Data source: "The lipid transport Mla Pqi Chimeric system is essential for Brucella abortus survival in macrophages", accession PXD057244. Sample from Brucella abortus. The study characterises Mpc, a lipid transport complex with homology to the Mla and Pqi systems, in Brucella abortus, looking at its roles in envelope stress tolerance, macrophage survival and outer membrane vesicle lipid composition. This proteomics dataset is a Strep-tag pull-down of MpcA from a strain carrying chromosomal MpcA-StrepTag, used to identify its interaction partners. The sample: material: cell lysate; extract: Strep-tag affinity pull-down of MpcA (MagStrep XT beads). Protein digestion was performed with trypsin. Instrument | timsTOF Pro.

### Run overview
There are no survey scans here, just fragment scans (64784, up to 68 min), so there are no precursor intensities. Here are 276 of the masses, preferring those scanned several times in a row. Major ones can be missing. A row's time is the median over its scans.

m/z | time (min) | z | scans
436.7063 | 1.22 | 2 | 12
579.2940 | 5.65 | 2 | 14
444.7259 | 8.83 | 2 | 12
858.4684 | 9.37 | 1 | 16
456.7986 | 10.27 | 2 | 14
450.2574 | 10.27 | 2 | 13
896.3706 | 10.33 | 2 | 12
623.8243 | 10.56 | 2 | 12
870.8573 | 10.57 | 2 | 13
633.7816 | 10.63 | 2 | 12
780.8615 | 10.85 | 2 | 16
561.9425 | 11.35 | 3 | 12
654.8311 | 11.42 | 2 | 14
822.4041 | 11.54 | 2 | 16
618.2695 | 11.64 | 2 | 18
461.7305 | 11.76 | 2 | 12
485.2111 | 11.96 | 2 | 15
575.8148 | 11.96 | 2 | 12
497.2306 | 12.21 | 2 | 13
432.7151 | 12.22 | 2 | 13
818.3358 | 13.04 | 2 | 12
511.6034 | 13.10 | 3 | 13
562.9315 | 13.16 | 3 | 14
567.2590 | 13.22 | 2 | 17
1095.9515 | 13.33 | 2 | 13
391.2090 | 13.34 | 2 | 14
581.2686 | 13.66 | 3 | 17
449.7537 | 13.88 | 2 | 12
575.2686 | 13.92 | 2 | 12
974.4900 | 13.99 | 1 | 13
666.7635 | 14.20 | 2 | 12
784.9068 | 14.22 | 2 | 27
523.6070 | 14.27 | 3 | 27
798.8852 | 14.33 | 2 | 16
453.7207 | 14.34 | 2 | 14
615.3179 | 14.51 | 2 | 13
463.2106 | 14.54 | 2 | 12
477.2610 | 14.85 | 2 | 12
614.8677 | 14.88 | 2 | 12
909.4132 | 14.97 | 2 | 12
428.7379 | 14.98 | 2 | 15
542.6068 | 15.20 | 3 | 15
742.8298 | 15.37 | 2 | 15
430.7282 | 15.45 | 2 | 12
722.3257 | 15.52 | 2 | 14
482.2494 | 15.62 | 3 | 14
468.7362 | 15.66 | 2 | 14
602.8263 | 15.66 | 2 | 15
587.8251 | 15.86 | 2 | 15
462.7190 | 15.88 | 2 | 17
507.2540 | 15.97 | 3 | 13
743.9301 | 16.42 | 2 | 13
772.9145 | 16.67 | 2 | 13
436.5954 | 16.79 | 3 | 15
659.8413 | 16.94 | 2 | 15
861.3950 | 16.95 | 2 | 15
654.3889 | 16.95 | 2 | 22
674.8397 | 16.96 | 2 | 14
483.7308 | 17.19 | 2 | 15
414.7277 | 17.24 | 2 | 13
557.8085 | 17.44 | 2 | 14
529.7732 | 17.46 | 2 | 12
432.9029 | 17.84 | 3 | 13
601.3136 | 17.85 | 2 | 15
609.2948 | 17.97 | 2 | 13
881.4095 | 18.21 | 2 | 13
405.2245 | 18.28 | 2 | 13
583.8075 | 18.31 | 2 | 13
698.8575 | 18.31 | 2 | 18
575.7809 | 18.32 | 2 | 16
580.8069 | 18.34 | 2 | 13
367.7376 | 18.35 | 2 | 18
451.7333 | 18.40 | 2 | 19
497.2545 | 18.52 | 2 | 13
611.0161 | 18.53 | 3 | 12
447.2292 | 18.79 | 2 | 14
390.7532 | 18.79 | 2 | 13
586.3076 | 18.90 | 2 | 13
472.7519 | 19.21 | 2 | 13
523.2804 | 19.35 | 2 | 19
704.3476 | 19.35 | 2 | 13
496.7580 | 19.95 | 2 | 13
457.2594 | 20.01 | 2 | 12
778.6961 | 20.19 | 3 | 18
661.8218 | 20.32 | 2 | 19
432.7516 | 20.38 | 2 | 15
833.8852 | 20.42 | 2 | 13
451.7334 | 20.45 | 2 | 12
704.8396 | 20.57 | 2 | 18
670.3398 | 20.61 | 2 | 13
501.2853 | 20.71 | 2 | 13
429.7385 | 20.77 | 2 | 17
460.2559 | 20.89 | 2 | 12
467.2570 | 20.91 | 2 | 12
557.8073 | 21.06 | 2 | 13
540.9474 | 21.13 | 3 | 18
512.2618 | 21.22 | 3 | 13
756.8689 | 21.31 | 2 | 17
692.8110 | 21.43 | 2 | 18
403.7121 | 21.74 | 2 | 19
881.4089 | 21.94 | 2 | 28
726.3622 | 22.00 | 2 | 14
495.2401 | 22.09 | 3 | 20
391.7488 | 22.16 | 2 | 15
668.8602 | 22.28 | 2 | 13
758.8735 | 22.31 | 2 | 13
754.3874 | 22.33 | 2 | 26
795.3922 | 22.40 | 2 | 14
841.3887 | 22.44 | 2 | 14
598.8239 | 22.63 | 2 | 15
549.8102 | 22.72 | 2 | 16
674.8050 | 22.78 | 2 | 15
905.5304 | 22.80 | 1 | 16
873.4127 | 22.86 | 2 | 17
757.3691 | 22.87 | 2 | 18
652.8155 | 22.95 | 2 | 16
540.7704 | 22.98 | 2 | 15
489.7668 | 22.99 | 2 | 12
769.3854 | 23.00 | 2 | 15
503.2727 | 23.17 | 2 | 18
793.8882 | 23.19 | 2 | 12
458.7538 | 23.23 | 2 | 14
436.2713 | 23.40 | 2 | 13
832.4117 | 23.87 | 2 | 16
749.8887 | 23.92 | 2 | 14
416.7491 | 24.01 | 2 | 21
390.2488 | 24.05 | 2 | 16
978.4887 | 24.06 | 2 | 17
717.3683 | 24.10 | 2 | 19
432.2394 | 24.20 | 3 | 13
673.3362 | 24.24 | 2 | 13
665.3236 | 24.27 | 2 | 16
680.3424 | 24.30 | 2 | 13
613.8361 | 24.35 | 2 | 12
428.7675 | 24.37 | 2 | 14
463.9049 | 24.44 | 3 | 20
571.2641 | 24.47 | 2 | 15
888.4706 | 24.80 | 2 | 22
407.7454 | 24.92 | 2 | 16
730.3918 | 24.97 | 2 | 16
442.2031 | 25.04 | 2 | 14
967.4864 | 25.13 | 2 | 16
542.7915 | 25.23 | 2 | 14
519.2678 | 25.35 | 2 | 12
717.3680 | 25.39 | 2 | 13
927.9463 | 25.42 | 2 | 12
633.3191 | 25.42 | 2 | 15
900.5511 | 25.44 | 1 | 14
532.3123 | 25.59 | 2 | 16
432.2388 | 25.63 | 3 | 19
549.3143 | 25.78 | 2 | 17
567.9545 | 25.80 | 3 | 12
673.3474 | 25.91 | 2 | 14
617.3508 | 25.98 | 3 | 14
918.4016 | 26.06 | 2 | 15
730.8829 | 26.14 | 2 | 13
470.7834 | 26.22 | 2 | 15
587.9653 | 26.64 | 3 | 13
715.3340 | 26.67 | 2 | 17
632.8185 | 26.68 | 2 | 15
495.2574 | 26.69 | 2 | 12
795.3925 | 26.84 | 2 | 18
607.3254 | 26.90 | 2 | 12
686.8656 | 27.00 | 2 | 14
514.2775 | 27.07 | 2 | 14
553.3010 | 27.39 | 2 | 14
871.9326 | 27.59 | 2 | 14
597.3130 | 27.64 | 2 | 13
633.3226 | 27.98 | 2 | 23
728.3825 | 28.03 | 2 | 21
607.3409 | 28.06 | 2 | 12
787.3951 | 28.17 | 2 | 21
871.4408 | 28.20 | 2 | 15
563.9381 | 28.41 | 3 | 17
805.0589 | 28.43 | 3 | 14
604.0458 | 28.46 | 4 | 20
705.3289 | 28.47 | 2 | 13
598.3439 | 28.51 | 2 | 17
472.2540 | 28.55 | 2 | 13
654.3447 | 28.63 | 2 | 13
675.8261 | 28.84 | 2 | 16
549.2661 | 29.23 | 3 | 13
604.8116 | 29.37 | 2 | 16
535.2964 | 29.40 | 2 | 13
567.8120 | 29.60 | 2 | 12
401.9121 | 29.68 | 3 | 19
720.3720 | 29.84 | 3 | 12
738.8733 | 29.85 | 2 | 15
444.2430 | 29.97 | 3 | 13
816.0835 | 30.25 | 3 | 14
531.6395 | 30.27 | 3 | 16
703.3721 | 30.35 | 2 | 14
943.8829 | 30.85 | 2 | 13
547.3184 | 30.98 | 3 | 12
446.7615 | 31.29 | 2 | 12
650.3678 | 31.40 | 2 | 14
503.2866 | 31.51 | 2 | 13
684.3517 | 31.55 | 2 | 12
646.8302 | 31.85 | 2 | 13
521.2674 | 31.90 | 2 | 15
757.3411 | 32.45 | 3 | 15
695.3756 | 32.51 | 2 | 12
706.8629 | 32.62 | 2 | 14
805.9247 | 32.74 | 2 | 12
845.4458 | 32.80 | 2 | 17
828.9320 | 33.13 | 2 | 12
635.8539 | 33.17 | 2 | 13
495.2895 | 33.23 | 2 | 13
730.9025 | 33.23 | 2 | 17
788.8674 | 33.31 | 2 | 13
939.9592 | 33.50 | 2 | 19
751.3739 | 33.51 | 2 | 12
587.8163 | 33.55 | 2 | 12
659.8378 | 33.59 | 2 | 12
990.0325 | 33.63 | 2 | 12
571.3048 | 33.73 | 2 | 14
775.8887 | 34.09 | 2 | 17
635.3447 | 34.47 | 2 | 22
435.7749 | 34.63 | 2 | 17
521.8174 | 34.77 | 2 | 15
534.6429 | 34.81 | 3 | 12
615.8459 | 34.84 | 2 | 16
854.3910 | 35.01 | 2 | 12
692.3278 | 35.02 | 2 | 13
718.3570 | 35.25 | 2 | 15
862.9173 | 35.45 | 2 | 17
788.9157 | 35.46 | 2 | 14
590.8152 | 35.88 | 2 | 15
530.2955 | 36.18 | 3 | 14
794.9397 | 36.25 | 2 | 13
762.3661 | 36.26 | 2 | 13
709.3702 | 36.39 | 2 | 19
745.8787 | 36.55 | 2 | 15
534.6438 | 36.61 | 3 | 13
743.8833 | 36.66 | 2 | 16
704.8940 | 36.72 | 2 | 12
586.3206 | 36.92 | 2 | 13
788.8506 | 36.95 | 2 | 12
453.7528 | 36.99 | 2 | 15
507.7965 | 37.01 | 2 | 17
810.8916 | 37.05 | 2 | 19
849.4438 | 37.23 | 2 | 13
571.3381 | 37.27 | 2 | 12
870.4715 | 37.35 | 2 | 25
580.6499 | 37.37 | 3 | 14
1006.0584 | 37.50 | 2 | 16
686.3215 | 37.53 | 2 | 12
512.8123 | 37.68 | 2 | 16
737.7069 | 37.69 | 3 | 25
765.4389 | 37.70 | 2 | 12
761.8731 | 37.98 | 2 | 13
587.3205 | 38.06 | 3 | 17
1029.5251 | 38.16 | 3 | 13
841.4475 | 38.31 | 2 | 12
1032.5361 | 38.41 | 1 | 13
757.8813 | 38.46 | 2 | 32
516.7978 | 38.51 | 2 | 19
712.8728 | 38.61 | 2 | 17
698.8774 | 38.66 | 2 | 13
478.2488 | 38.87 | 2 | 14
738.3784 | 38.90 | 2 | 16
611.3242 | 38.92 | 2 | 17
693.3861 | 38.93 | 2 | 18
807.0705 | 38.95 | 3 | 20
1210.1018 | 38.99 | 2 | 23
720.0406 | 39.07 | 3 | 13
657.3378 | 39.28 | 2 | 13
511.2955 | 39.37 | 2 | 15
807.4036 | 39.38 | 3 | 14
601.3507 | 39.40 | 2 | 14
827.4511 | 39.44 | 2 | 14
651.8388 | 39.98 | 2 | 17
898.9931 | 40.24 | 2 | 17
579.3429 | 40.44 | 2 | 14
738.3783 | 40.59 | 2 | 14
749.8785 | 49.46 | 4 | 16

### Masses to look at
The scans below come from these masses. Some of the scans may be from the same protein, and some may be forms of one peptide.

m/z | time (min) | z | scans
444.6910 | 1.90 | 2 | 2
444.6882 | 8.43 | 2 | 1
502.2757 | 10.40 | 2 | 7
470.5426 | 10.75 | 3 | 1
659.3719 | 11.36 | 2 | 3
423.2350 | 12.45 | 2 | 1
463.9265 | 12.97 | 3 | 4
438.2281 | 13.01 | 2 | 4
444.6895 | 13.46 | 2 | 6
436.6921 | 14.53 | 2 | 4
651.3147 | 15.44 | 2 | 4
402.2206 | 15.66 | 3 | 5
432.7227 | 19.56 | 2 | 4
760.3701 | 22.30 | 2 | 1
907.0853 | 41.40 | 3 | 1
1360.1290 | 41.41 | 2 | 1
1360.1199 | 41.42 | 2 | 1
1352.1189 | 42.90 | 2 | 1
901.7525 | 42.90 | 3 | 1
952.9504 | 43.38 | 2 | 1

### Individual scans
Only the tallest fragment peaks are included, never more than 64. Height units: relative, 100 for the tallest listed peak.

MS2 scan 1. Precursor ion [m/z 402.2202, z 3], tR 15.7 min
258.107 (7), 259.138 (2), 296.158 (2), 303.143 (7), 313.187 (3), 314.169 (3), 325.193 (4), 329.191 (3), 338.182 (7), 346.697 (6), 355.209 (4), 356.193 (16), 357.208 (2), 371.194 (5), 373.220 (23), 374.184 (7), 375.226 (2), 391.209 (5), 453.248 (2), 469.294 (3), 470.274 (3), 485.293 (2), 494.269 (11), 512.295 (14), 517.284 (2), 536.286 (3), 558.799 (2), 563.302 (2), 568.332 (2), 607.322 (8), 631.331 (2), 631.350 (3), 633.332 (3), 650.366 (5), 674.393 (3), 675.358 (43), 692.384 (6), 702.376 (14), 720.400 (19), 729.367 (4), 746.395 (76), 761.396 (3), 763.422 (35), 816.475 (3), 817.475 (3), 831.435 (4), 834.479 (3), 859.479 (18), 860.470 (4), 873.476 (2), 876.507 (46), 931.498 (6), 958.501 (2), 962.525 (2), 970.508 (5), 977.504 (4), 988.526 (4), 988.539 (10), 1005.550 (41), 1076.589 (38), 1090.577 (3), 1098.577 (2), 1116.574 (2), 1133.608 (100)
Best hit: AGAEIAYRPTR (99%)
Source protein: Aconitate hydratase (acnA, Q57FS8)
Peak annotations: 1133.608 -> y10; 746.395 -> y6-NH3; 876.507 -> y7; 675.358 -> y5-NH3; 1005.550 -> y8; 1076.589 -> y9; 763.422 -> y6; 373.220 -> y3; 859.479 -> y7-NH3; 356.193 -> y3-NH3; 512.295 -> y4-NH3; 494.269 -> y8-H2O++; 338.182 -> y5-NH3++; 258.107 -> int(GAE); 346.697 -> y5++; 692.384 -> y5; 371.194 -> int(GAEI); 391.209 -> int(AYR); 988.526 -> y8-NH3; 355.209 -> y3-H2O; 314.169 -> int(AEI); 558.799 -> y10-NH3++; 1116.574 -> y10-NH3; 259.138 -> y2-NH3

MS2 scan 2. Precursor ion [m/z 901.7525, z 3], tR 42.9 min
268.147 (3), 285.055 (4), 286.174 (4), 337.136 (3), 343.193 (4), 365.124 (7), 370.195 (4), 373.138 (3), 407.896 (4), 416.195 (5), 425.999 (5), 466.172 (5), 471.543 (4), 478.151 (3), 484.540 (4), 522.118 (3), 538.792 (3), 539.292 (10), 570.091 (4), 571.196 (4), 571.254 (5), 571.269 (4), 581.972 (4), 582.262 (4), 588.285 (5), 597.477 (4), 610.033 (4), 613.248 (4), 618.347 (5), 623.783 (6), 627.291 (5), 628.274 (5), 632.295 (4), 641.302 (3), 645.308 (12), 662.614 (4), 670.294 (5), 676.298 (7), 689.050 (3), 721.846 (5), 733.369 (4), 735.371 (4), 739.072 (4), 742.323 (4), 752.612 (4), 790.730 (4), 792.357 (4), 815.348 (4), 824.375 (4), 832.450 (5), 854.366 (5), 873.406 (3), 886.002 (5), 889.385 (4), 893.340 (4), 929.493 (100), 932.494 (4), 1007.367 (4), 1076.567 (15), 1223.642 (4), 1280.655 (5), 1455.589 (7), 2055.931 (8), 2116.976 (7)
Best hit: ATIGNMGPEYGATC[Carbamidomethyl]GFFPVDQETLK (90%)
Source protein: Aconitate hydratase (acnA, Q57FS8)
Peak annotations: 929.493 -> y8; 1076.567 -> y9; 645.308 -> b7; 588.285 -> b6; 628.274 -> b7-NH3; 627.291 -> b7-H2O; 1280.655 -> y11; 854.366 -> b9-NH3; 618.347 -> y5; 416.195 -> int(IGNM); 571.254 -> b6-NH3; 832.450 -> y7; 343.193 -> b4; 733.369 -> y6; 1223.642 -> y10; 286.174 -> b3; 538.792 -> y9++; 373.138 -> int(DQE)

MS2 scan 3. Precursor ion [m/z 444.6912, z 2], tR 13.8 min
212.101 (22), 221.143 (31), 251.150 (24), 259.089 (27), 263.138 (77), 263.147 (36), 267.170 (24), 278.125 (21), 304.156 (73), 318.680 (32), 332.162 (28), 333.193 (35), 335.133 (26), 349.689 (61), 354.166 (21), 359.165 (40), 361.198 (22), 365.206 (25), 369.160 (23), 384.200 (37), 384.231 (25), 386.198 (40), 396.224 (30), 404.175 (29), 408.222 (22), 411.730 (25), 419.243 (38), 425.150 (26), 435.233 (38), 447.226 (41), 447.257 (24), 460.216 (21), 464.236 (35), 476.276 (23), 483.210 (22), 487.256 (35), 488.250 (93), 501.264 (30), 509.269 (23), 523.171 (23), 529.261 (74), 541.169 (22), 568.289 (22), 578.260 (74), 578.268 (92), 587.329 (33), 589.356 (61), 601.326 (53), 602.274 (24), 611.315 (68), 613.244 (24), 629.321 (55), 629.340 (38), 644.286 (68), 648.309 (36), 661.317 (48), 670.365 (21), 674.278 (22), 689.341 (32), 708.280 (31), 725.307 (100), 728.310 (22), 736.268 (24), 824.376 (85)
Best hit: YM[Oxidation]NMTGR (90%)
Source protein: Aconitate hydratase (acnA, Q57FS8)
Peak annotations: 725.307 -> y6; 578.268 -> y5; 464.236 -> y4; 333.193 -> y3; 708.280 -> y6-NH3; 425.150 -> b3

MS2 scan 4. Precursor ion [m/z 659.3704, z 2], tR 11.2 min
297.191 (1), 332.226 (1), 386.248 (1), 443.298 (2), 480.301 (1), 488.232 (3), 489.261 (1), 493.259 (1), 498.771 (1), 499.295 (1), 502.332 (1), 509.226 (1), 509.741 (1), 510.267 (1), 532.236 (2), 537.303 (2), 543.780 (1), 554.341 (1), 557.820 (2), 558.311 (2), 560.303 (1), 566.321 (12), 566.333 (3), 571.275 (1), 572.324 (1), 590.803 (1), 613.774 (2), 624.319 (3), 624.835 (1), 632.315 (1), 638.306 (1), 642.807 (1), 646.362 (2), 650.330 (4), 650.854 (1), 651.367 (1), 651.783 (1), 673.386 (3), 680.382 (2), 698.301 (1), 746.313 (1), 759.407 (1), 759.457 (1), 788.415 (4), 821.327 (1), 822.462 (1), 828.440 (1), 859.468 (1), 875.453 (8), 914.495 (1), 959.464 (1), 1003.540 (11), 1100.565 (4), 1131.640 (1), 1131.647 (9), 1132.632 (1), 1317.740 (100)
Best hit: SVKKSDIENVAK (99%)
Source protein: Aconitate hydratase (acnA, Q57FS8)
Peak annotations: 1317.740 -> prec; 566.321 -> y10++; 1003.540 -> y9; 875.453 -> y8; 788.415 -> y7; 673.386 -> y6; 443.298 -> b4; 560.303 -> y5; 650.854 -> prec-NH3++; 297.191 -> b3-H2O; 1131.640 -> y10

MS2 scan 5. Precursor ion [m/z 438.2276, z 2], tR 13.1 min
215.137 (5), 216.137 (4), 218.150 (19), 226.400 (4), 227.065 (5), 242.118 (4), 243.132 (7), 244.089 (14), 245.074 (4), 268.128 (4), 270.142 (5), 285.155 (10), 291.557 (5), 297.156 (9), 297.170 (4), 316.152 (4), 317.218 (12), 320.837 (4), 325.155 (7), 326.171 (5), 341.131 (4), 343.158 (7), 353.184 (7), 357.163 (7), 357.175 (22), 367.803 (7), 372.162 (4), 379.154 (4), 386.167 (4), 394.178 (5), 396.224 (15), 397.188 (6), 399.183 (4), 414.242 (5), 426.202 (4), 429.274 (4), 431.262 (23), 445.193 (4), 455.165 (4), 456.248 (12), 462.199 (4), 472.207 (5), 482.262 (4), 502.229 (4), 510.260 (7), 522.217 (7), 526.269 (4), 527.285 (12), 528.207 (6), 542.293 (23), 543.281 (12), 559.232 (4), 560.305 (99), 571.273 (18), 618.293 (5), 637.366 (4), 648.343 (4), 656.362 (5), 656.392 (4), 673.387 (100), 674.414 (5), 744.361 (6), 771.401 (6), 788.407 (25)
Compared with scan 4, the neutral mass is about 442.29 Da lighter. Recurring here: scan 4's y5, y6 and y7.
Best hit: SDIENVAK (99%)
Source protein: Aconitate hydratase (acnA, Q57FS8)
Peak annotations: 673.387 -> y6; 560.305 -> y5; 788.407 -> y7; 542.293 -> y5-H2O; 431.262 -> y4; 357.175 -> int(IEN); 218.150 -> y2; 317.218 -> y3; 456.248 -> int(IENV); 543.281 -> y5-NH3; 285.155 -> int(NVA); 243.132 -> int(IE); 343.158 -> int(ENV); 771.401 -> y7-NH3; 215.137 -> int(IE-CO); 414.242 -> y4-NH3; 656.362 -> y6-NH3; 472.207 -> int(DIEN); 216.137 -> y4++; 316.152 -> b3; 445.193 -> b4; 559.232 -> b5

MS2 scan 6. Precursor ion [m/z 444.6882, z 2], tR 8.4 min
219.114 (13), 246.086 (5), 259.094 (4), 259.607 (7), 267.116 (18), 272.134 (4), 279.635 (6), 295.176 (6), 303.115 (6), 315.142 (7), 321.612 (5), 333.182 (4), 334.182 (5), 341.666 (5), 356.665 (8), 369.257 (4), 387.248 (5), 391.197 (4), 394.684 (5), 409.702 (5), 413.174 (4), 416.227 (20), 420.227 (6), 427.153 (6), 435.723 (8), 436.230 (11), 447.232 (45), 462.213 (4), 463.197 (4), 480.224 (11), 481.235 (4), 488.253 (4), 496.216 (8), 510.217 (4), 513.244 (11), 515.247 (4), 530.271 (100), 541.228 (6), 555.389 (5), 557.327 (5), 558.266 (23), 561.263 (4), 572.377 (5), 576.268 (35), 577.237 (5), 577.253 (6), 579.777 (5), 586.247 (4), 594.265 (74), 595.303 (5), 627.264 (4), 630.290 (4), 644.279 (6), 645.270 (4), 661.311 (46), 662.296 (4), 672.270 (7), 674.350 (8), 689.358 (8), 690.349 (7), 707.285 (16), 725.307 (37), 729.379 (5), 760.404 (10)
Best hit: YMNM[Oxidation]TGR (99%)
Source protein: Aconitate hydratase (acnA, Q57FS8)
Peak annotations: 530.271 -> y5-CH4SO; 594.265 -> y5; 661.311 -> y6-CH4SO; 725.307 -> y6; 416.227 -> y4-CH4SO; 267.116 -> a2; 707.285 -> y6-H2O; 480.224 -> y4; 577.237 -> y5-NH3; 462.213 -> y4-H2O; 333.182 -> y3; 463.197 -> y4-NH3

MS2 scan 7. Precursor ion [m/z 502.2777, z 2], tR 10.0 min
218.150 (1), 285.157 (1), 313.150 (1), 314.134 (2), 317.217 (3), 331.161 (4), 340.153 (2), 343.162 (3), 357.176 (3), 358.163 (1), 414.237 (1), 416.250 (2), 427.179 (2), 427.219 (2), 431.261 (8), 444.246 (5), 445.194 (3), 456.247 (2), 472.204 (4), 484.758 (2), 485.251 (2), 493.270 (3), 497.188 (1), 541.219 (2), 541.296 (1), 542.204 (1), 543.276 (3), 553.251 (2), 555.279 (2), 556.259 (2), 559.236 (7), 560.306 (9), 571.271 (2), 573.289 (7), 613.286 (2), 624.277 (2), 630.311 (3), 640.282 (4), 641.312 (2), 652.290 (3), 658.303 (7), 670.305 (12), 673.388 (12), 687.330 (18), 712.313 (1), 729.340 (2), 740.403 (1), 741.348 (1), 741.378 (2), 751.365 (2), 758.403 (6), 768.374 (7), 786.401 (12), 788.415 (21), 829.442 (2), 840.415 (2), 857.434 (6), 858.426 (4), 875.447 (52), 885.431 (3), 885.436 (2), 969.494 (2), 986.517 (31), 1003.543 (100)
Relative to scan 5, the neutral mass is about 128.10 Da heavier. Shared peaks include scan 5's y2, y3, y4, y5, y6 and y7. Shifted by that mass: that scan's b3 to 444.246 (b4 here), b4 to 573.289 (b5 here), b5 to 687.330 (b6 here).
Best hit: KSDIENVAK (99%)
Source protein: Aconitate hydratase (acnA, Q57FS8)
Peak annotations: 1003.543 -> prec; 875.447 -> y8; 788.415 -> y7; 687.330 -> b6; 670.305 -> b6-NH3; 786.401 -> b7; 673.388 -> y6; 560.306 -> y5; 431.261 -> y4; 573.289 -> b5; 857.434 -> b8; 758.403 -> a7; 444.246 -> b4; 331.161 -> b3; 858.426 -> y8-NH3; 472.204 -> int(DIEN); 493.270 -> prec-H2O++; 445.194 -> int(SDIE); 343.162 -> int(ENV); 543.276 -> y5-NH3; 317.217 -> y3; 357.176 -> int(IEN); 416.250 -> a4; 314.134 -> b3-NH3; 427.219 -> b4-NH3; 840.415 -> b8-NH3; 829.442 -> a8; 555.279 -> b5-H2O; 556.259 -> b5-NH3; 340.153 -> int(DIE-H2O); 456.247 -> int(IENV); 313.150 -> b3-H2O; 358.163 -> int(DIE); 285.157 -> int(NVA); 414.237 -> y4-NH3; 218.150 -> y2

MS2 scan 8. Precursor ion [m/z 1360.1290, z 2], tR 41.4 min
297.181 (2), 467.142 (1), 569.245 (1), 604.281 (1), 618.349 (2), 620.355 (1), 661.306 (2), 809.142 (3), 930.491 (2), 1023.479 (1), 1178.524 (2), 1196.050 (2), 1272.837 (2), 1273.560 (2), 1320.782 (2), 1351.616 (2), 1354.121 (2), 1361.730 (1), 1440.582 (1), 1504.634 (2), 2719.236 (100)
Against scan 2, the neutral mass is about 16.01 Da heavier. Shared peaks include scan 2's y5. Shifted by that mass: scan 2's b6 to 604.281, b7 to 661.306.
Best hit: ATIGNM[Oxidation]GPEYGATC[Carbamidomethyl]GFFPVDQETLK (60%)
Source protein: Aconitate hydratase (acnA, Q57FS8), if the peptide is right
Peak annotations: 2719.236 -> prec; 618.349 -> y5; 661.306 -> b7; 1178.524 -> b12; 1351.616 -> prec-NH3++; 604.281 -> b6

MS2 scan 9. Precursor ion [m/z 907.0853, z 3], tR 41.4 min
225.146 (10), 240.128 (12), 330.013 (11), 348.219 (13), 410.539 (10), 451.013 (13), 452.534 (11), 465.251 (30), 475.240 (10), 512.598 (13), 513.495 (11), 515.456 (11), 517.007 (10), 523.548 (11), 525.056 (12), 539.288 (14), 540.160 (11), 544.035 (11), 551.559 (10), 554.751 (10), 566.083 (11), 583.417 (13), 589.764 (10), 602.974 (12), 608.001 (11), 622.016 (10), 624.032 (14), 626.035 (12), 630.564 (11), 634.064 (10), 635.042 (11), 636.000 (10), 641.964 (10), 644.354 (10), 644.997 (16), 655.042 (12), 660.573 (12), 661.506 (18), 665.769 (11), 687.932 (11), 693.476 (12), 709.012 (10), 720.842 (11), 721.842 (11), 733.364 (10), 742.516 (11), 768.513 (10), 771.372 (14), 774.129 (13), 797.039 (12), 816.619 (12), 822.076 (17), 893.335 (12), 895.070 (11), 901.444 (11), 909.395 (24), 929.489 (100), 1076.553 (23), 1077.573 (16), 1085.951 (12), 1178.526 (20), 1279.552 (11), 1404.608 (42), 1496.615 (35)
Relative to scan 2, this peptide measures about 16.00 Da heavier. Shared peaks include that scan's y6, y8 and y9.
Best hit: ATIGNM[Oxidation]GPEYGATC[Carbamidomethyl]GFFPVDQETLK (90%)
Source protein: Aconitate hydratase (acnA, Q57FS8)
Peak annotations: 929.489 -> y8; 1496.615 -> b15; 465.251 -> y8++; 1076.553 -> y9; 1178.526 -> b12; 771.372 -> y13++; 1279.552 -> b13; 720.842 -> y12++; 733.364 -> y6

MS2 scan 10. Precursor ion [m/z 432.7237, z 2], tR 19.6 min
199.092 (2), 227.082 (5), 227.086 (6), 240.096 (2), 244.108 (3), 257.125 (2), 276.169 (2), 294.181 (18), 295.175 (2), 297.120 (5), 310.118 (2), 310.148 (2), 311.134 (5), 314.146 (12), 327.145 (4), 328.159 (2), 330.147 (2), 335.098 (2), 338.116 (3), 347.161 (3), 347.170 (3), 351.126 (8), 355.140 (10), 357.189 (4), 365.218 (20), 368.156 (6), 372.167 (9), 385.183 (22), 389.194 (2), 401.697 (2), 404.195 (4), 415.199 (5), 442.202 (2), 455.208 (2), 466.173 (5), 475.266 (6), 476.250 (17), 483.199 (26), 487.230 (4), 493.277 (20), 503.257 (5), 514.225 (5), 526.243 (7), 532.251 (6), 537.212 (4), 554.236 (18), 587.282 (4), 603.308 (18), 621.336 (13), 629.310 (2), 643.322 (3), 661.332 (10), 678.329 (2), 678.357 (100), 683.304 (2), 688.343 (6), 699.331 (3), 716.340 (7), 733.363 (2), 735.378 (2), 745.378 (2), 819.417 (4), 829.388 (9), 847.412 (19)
Best hit: WGQQAFK (99%)
Source protein: Aconitate hydratase (acnA, Q57FS8)
Peak annotations: 678.357 -> y6; 483.199 -> b4-NH3; 385.183 -> int(GQQA); 365.218 -> y3; 493.277 -> y4; 554.236 -> b5-NH3; 294.181 -> y2; 476.250 -> y4-NH3; 621.336 -> y5; 314.146 -> int(GQQ); 355.140 -> b3-NH3; 661.332 -> y6-NH3; 372.167 -> b3; 475.266 -> y4-H2O; 347.170 -> int(QAF); 244.108 -> b2; 328.159 -> int(QQA); 257.125 -> int(QQ); 276.169 -> y2-H2O

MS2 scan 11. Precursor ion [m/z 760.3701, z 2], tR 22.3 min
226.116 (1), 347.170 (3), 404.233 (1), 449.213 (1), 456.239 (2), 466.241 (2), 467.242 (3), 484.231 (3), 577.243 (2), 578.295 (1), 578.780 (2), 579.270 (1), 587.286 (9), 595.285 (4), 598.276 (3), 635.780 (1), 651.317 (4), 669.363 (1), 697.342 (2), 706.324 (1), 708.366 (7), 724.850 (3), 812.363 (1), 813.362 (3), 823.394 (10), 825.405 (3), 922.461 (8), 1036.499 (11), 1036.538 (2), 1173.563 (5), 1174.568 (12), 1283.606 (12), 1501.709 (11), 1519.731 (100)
Best hit: AFQHNVDLEYQR (99%)
Source protein: Aconitate hydratase (acnA, Q57FS8)
Peak annotations: 1519.731 -> prec; 1283.606 -> y10-H2O; 1036.499 -> y8; 823.394 -> y6; 587.286 -> y9++; 922.461 -> y7; 708.366 -> y5; 1173.563 -> y9; 651.317 -> y10++; 595.285 -> y4; 724.850 -> y11++; 598.276 -> b5; 347.170 -> b3; 484.231 -> b4; 466.241 -> y3; 697.342 -> b6; 812.363 -> b7; 449.213 -> y3-NH3

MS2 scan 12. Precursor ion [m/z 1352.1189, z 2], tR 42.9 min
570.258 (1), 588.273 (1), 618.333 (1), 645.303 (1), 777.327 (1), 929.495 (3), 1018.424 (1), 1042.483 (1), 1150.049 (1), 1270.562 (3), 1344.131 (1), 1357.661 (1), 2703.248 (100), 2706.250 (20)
The same neutral mass as scan 2, at another charge and at about the same time. Recurring here: scan 2's b6, b7 and y8.
Best hit: ATIGNMGPEYGATC[Carbamidomethyl]GFFPVDQETLK (60%)
Source protein: Aconitate hydratase (acnA, Q57FS8), if the peptide is right
Peak annotations: 2703.248 -> prec; 929.495 -> y8; 588.273 -> b6; 645.303 -> b7

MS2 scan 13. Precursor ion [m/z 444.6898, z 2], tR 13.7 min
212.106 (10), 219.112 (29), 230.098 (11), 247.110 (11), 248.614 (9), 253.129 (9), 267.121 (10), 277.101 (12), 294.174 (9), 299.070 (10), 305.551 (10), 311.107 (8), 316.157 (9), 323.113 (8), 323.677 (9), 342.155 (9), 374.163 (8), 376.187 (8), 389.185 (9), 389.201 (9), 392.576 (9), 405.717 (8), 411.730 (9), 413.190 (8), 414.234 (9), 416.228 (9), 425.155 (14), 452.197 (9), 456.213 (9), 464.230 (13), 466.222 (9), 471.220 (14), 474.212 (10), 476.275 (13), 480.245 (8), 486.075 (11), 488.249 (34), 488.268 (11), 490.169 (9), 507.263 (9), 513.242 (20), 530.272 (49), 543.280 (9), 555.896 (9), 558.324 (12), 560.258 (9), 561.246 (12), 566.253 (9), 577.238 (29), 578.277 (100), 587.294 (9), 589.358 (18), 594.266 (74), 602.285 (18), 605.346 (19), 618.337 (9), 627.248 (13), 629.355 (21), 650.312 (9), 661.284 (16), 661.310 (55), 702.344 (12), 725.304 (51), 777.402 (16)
Same precursor as scan 3 and at about the same time. Shared peaks include that scan's b3, y4, y5 and y6.
Best hit: YM[Oxidation]NMTGR (95%)
Source protein: Aconitate hydratase (acnA, Q57FS8)
Peak annotations: 578.277 -> y5; 661.310 -> y6-CH4SO; 725.304 -> y6; 425.155 -> b3; 464.230 -> y4; 561.246 -> y5-NH3; 247.110 -> b2-CH4SO; 316.157 -> y3-NH3; 560.258 -> y5-H2O; 311.107 -> b2
Likely also present: DGKLEISK [z=2] - 414.234 -> b4; 476.275 -> y4; 543.280 -> b5; 589.358 -> y5

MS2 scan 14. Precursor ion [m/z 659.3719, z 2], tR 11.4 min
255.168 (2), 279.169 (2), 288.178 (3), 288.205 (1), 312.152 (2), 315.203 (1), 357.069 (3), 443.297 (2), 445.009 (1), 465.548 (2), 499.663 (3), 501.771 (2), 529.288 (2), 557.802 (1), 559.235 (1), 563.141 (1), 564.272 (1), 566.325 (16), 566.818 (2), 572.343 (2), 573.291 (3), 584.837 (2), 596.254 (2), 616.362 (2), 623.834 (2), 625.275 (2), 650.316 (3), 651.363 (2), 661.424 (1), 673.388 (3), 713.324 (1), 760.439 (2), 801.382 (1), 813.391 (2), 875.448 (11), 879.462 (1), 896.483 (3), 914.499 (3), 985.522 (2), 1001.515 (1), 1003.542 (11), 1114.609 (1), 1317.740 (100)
Same precursor as scan 4 and at about the same time. Recurring here: that scan's b4, y6, y8, y9 and y10++.
Best hit: SVKKSDIENVAK (90%)
Source protein: Aconitate hydratase (acnA, Q57FS8)
Peak annotations: 1317.740 -> prec; 566.325 -> y10++; 1003.542 -> y9; 875.448 -> y8; 673.388 -> y6; 443.297 -> b4; 985.522 -> y9-H2O; 315.203 -> b3; 1114.609 -> y10-NH3

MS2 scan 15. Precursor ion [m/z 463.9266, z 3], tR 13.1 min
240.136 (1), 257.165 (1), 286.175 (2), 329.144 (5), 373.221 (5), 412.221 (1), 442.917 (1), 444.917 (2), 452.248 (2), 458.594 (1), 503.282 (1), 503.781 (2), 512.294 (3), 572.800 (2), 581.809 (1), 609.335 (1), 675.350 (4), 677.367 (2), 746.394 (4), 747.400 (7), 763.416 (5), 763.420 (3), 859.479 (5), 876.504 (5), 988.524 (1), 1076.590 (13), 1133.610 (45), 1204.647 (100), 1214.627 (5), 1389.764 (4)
Compared with scan 1, the neutral mass is about 185.12 Da heavier. The peaks in common include scan 1's y3, y6, y7, y9 and y10.
Best hit: GKAGAEIAYRPTR (99%)
Source protein: Aconitate hydratase (acnA, Q57FS8)
Peak annotations: 1204.647 -> y11; 1133.610 -> y10; 1076.590 -> y9; 876.504 -> y7; 859.479 -> y7-NH3; 373.221 -> y3; 329.144 -> int(AGAE); 1389.764 -> prec; 746.394 -> y6-NH3; 675.350 -> y5-NH3; 512.294 -> y4-NH3; 763.420 -> y6; 444.917 -> y12+++; 503.781 -> y8++ isotope; 240.136 -> b3-NH3; 503.282 -> y8++; 988.524 -> y8-NH3; 257.165 -> b3; 609.335 -> b7-H2O

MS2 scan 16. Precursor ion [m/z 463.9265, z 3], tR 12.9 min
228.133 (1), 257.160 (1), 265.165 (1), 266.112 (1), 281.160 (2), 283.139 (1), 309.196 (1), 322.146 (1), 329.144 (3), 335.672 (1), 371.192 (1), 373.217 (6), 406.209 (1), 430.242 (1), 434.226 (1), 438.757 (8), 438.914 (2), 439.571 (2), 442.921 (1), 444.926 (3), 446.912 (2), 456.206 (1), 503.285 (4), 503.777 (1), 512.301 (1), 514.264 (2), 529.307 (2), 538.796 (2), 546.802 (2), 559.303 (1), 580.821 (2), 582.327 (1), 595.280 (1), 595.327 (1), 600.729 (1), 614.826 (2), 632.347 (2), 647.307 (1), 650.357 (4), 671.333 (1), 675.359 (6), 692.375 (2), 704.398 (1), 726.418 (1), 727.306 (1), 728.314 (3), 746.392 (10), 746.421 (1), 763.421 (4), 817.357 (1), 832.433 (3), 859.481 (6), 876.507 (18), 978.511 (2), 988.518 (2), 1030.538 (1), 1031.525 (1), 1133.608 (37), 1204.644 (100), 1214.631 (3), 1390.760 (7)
Same precursor as scan 15 and at about the same time. The peaks in common include that scan's b3, y3, y6, y7, y8++, y10 and y11.
Best hit: GKAGAEIAYRPTR (99%)
Source protein: Aconitate hydratase (acnA, Q57FS8)
Peak annotations: 1204.644 -> y11; 1133.608 -> y10; 876.507 -> y7; 746.392 -> y6-NH3; 438.757 -> y7++; 859.481 -> y7-NH3; 675.359 -> y5-NH3; 373.217 -> y3; 763.421 -> y6; 503.285 -> y8++; 329.144 -> int(AGAE); 692.375 -> y5; 988.518 -> y8-NH3; 514.264 -> b6; 538.796 -> y9++; 265.165 -> y4++; 257.160 -> b3; 430.242 -> y7-NH3++; 371.192 -> int(GAEI); 512.301 -> y4-NH3

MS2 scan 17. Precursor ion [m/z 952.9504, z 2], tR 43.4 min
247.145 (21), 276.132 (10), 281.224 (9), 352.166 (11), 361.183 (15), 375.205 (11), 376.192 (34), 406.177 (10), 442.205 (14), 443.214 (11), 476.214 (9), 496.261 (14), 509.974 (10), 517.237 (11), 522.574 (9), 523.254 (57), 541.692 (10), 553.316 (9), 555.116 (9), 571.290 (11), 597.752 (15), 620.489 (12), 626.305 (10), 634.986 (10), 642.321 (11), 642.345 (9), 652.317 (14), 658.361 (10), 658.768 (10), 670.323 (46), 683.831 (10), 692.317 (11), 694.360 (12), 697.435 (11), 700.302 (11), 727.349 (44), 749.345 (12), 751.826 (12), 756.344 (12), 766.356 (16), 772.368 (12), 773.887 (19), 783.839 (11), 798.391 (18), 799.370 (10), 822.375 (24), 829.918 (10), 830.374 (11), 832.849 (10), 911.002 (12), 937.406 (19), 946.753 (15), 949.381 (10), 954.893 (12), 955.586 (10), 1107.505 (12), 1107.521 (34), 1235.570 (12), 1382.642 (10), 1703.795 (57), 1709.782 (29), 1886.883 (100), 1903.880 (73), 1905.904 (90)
Best hit: FVEFFGAGLDNM[Oxidation]SLADR (99%)
Source protein: Aconitate hydratase (acnA, Q57FS8)
Peak annotations: 523.254 -> b4; 670.323 -> b5; 727.349 -> b6; 376.192 -> b3; 822.375 -> y7; 247.145 -> b2; 937.406 -> y8; 798.391 -> b7; 361.183 -> y3; 652.317 -> b5-H2O; 1107.505 -> y10; 756.344 -> y14-H2O++; 1235.570 -> y12; 352.166 -> int(FFG); 517.237 -> y9-NH3++; 1382.642 -> y13; 276.132 -> int(FGA)

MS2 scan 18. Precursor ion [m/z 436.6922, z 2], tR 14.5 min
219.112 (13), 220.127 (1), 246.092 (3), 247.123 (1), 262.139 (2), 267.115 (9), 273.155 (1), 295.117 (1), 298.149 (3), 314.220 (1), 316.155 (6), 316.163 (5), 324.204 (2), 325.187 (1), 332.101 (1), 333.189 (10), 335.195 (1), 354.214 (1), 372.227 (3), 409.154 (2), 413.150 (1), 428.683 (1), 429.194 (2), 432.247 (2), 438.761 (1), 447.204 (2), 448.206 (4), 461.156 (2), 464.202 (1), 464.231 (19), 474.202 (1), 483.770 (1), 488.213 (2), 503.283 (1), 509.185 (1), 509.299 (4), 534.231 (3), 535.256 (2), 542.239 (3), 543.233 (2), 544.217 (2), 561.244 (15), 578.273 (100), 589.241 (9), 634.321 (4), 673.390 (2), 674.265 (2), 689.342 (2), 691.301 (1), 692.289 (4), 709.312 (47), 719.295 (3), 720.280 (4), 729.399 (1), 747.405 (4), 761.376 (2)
Against scan 6, this peptide measures about 15.99 Da lighter. Shared peaks include that scan's y3. Shifted by that mass: that scan's y4 to 464.231, y5 to 578.273, y6 to 709.312.
Best hit: YMNMTGR (99%)
Source protein: Aconitate hydratase (acnA, Q57FS8)
Peak annotations: 578.273 -> y5; 709.312 -> y6; 464.231 -> y4; 561.244 -> y5-NH3; 333.189 -> y3; 267.115 -> a2; 316.163 -> y3-NH3; 692.289 -> y6-NH3; 246.092 -> int(MN); 447.204 -> y4-NH3; 409.154 -> b3; 691.301 -> y6-H2O

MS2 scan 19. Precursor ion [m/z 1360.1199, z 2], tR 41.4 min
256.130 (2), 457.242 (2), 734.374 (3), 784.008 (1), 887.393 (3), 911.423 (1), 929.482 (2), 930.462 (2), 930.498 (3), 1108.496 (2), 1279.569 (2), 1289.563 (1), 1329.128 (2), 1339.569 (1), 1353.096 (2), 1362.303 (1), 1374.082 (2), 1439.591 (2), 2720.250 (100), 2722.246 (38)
Best hit: ATIGNM[Oxidation]GPEYGATC[Carbamidomethyl]GFFPVDQETLK (60%)
Source protein: Aconitate hydratase (acnA, Q57FS8), if the peptide is right
Peak annotations: 887.393 -> b9; 457.242 -> b5; 929.482 -> y8; 1439.591 -> b14; 1279.569 -> b13

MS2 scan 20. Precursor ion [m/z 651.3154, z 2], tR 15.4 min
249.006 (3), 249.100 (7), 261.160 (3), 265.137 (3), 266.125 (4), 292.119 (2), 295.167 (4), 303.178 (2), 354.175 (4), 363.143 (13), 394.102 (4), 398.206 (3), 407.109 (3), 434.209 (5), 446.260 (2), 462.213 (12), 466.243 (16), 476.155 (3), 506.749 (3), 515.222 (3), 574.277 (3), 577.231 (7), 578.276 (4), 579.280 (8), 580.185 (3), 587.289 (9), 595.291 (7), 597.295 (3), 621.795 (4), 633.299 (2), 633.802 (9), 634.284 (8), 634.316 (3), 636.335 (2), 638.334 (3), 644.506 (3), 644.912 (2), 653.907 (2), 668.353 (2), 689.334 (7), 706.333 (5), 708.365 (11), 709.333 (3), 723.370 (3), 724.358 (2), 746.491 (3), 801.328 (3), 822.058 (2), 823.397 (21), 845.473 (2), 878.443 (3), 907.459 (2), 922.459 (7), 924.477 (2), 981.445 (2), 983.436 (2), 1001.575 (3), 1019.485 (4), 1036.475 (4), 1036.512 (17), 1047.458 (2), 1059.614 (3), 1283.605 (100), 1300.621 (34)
Against scan 11, the neutral mass is about 218.11 Da lighter. The peaks in common include scan 11's y3, y4, y5, y6, y7, y8 and y9++. Moved by the same mass: scan 11's b4 to 266.125 (b2 here).
Best hit: QHNVDLEYQR (99%)
Source protein: Aconitate hydratase (acnA, Q57FS8)
Peak annotations: 823.397 -> y6; 1036.512 -> y8; 466.243 -> y3; 363.143 -> b3-NH3; 462.213 -> b4-NH3; 708.365 -> y5; 587.289 -> y9++; 577.231 -> b5-NH3; 689.334 -> b6-H2O; 595.291 -> y4; 249.100 -> b2-NH3; 922.459 -> y7; 354.175 -> b6++; 578.276 -> y9-H2O++; 266.125 -> b2; 1019.485 -> y8-NH3; 303.178 -> y2; 981.445 -> b8-H2O

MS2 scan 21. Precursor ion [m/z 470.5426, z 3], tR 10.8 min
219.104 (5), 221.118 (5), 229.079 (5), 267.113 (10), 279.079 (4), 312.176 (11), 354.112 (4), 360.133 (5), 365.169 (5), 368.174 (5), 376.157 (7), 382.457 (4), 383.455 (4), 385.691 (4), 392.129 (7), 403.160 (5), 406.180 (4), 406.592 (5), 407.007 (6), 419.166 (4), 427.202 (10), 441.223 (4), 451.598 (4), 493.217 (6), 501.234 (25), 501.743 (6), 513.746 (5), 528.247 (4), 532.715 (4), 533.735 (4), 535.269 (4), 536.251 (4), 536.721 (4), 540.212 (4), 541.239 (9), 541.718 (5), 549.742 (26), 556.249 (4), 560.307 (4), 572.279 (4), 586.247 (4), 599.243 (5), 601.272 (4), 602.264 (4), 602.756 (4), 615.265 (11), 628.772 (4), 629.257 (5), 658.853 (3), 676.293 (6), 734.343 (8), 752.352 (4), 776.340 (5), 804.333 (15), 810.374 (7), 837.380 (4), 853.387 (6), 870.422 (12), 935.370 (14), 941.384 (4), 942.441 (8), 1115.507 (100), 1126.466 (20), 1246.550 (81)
Compared with scan 18, this peptide measures about 537.24 Da heavier. Shifted by that mass: that scan's y3 to 870.422 (y7 here), y5 to 1115.507 (y9 here), y6 to 1246.550 (y10 here).
Best hit: YMNMTGRDEHR (99%)
Source protein: Aconitate hydratase (acnA, Q57FS8)
Peak annotations: 1115.507 -> y9; 1246.550 -> y10; 549.742 -> y9-NH3++; 501.234 -> y8++; 870.422 -> y7; 312.176 -> y2; 615.265 -> y10-NH3++; 427.202 -> y7-NH3++; 267.113 -> a2; 392.129 -> b3-NH3; 853.387 -> y7-NH3; 221.118 -> y3++; 556.249 -> y4; 752.352 -> y6-NH3; 441.223 -> y3

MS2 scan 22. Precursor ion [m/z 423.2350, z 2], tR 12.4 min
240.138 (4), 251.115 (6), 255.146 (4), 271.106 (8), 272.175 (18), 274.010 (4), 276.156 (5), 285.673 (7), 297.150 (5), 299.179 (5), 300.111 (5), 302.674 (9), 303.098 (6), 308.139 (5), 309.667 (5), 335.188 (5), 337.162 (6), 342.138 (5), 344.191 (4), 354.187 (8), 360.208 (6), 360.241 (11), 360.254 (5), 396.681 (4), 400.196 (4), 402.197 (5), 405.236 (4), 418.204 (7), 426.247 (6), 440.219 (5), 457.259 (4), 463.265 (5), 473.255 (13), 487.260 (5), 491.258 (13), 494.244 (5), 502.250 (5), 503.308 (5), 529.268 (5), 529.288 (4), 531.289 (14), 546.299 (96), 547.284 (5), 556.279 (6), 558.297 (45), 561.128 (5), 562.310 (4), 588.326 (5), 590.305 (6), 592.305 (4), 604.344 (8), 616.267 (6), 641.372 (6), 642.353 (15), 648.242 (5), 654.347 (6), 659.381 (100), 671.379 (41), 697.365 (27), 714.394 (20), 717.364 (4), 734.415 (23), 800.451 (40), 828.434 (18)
Best hit: WLADRGK (85%)
Source protein: Aconitate hydratase (acnA, Q57FS8)
Peak annotations: 659.381 -> y6; 546.299 -> y5; 272.175 -> a2; 642.353 -> y6-NH3; 360.241 -> y3; 641.372 -> y6-H2O; 529.268 -> y5-NH3; 400.196 -> int(ADRG); 457.259 -> y4-H2O

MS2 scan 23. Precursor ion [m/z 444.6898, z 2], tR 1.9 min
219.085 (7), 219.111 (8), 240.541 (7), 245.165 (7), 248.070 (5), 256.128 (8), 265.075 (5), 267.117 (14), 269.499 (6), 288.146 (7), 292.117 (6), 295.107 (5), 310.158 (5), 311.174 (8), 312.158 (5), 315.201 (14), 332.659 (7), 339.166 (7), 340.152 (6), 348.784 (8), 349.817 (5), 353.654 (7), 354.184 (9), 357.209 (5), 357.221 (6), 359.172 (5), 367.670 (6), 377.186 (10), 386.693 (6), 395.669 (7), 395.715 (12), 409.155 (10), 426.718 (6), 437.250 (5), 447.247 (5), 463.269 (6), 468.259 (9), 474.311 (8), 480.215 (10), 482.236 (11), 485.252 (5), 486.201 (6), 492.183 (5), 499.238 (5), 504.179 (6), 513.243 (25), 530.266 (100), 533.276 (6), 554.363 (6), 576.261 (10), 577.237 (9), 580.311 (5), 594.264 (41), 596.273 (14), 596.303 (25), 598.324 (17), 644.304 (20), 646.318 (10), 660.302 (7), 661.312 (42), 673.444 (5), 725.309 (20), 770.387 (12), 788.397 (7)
Same precursor as scan 6, but 7 min earlier. Shared peaks include that scan's y4, y5 and y6.
Best hit: YMNM[Oxidation]TGR (95%)
Source protein: Aconitate hydratase (acnA, Q57FS8)
Peak annotations: 530.266 -> y5-CH4SO; 594.264 -> y5; 725.309 -> y6; 267.117 -> a2; 409.155 -> b3; 480.215 -> y4; 576.261 -> y5-H2O; 577.237 -> y5-NH3; 295.107 -> b2
Likely also present: VKEAM[Oxidation]APK [z=2] - 315.201 -> y3; 357.209 -> b3; 533.276 -> y5; 646.318 -> b6

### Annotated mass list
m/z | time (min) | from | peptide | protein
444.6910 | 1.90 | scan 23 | YMNM[Oxidation]TGR | acnA
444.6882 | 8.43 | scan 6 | YMNM[Oxidation]TGR | acnA
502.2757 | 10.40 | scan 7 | KSDIENVAK | acnA
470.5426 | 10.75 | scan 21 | YMNMTGRDEHR | acnA
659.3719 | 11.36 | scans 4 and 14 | SVKKSDIENVAK | acnA
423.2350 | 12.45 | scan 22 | WLADRGK | acnA
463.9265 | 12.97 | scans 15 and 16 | GKAGAEIAYRPTR | acnA
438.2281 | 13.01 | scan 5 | SDIENVAK | acnA
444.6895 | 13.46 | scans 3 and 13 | YM[Oxidation]NMTGR | acnA
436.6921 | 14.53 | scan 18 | YMNMTGR | acnA
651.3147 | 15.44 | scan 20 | QHNVDLEYQR | acnA
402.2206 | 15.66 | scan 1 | AGAEIAYRPTR | acnA
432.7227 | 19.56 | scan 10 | WGQQAFK | acnA
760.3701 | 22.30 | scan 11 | AFQHNVDLEYQR | acnA
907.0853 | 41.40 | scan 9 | ATIGNM[Oxidation]GPEYGATC[Carbamidomethyl]GFFPVDQETLK | acnA
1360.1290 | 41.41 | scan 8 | ATIGNM[Oxidation]GPEYGATC[Carbamidomethyl]GFFPVDQETLK (uncertain) | acnA, if the peptide is right
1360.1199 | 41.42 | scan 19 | ATIGNM[Oxidation]GPEYGATC[Carbamidomethyl]GFFPVDQETLK (uncertain) | acnA, if the peptide is right
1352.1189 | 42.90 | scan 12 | ATIGNMGPEYGATC[Carbamidomethyl]GFFPVDQETLK (uncertain) | acnA, if the peptide is right
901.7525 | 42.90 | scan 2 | ATIGNMGPEYGATC[Carbamidomethyl]GFFPVDQETLK | acnA
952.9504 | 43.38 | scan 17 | FVEFFGAGLDNM[Oxidation]SLADR | acnA

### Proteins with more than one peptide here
- Scans 1, 2, 3, 4, 5, 6, 7, 9, 10, 11, 13, 14, 15, 16, 17, 18, 20, 21, 22 and 23: 13 peptides of Aconitate hydratase (acnA, Q57FS8). These scans cover residues 58-87, 143-154, 164-170 and 286-338 of its 895 residues. Scans 8, 12 and 19 may belong here too.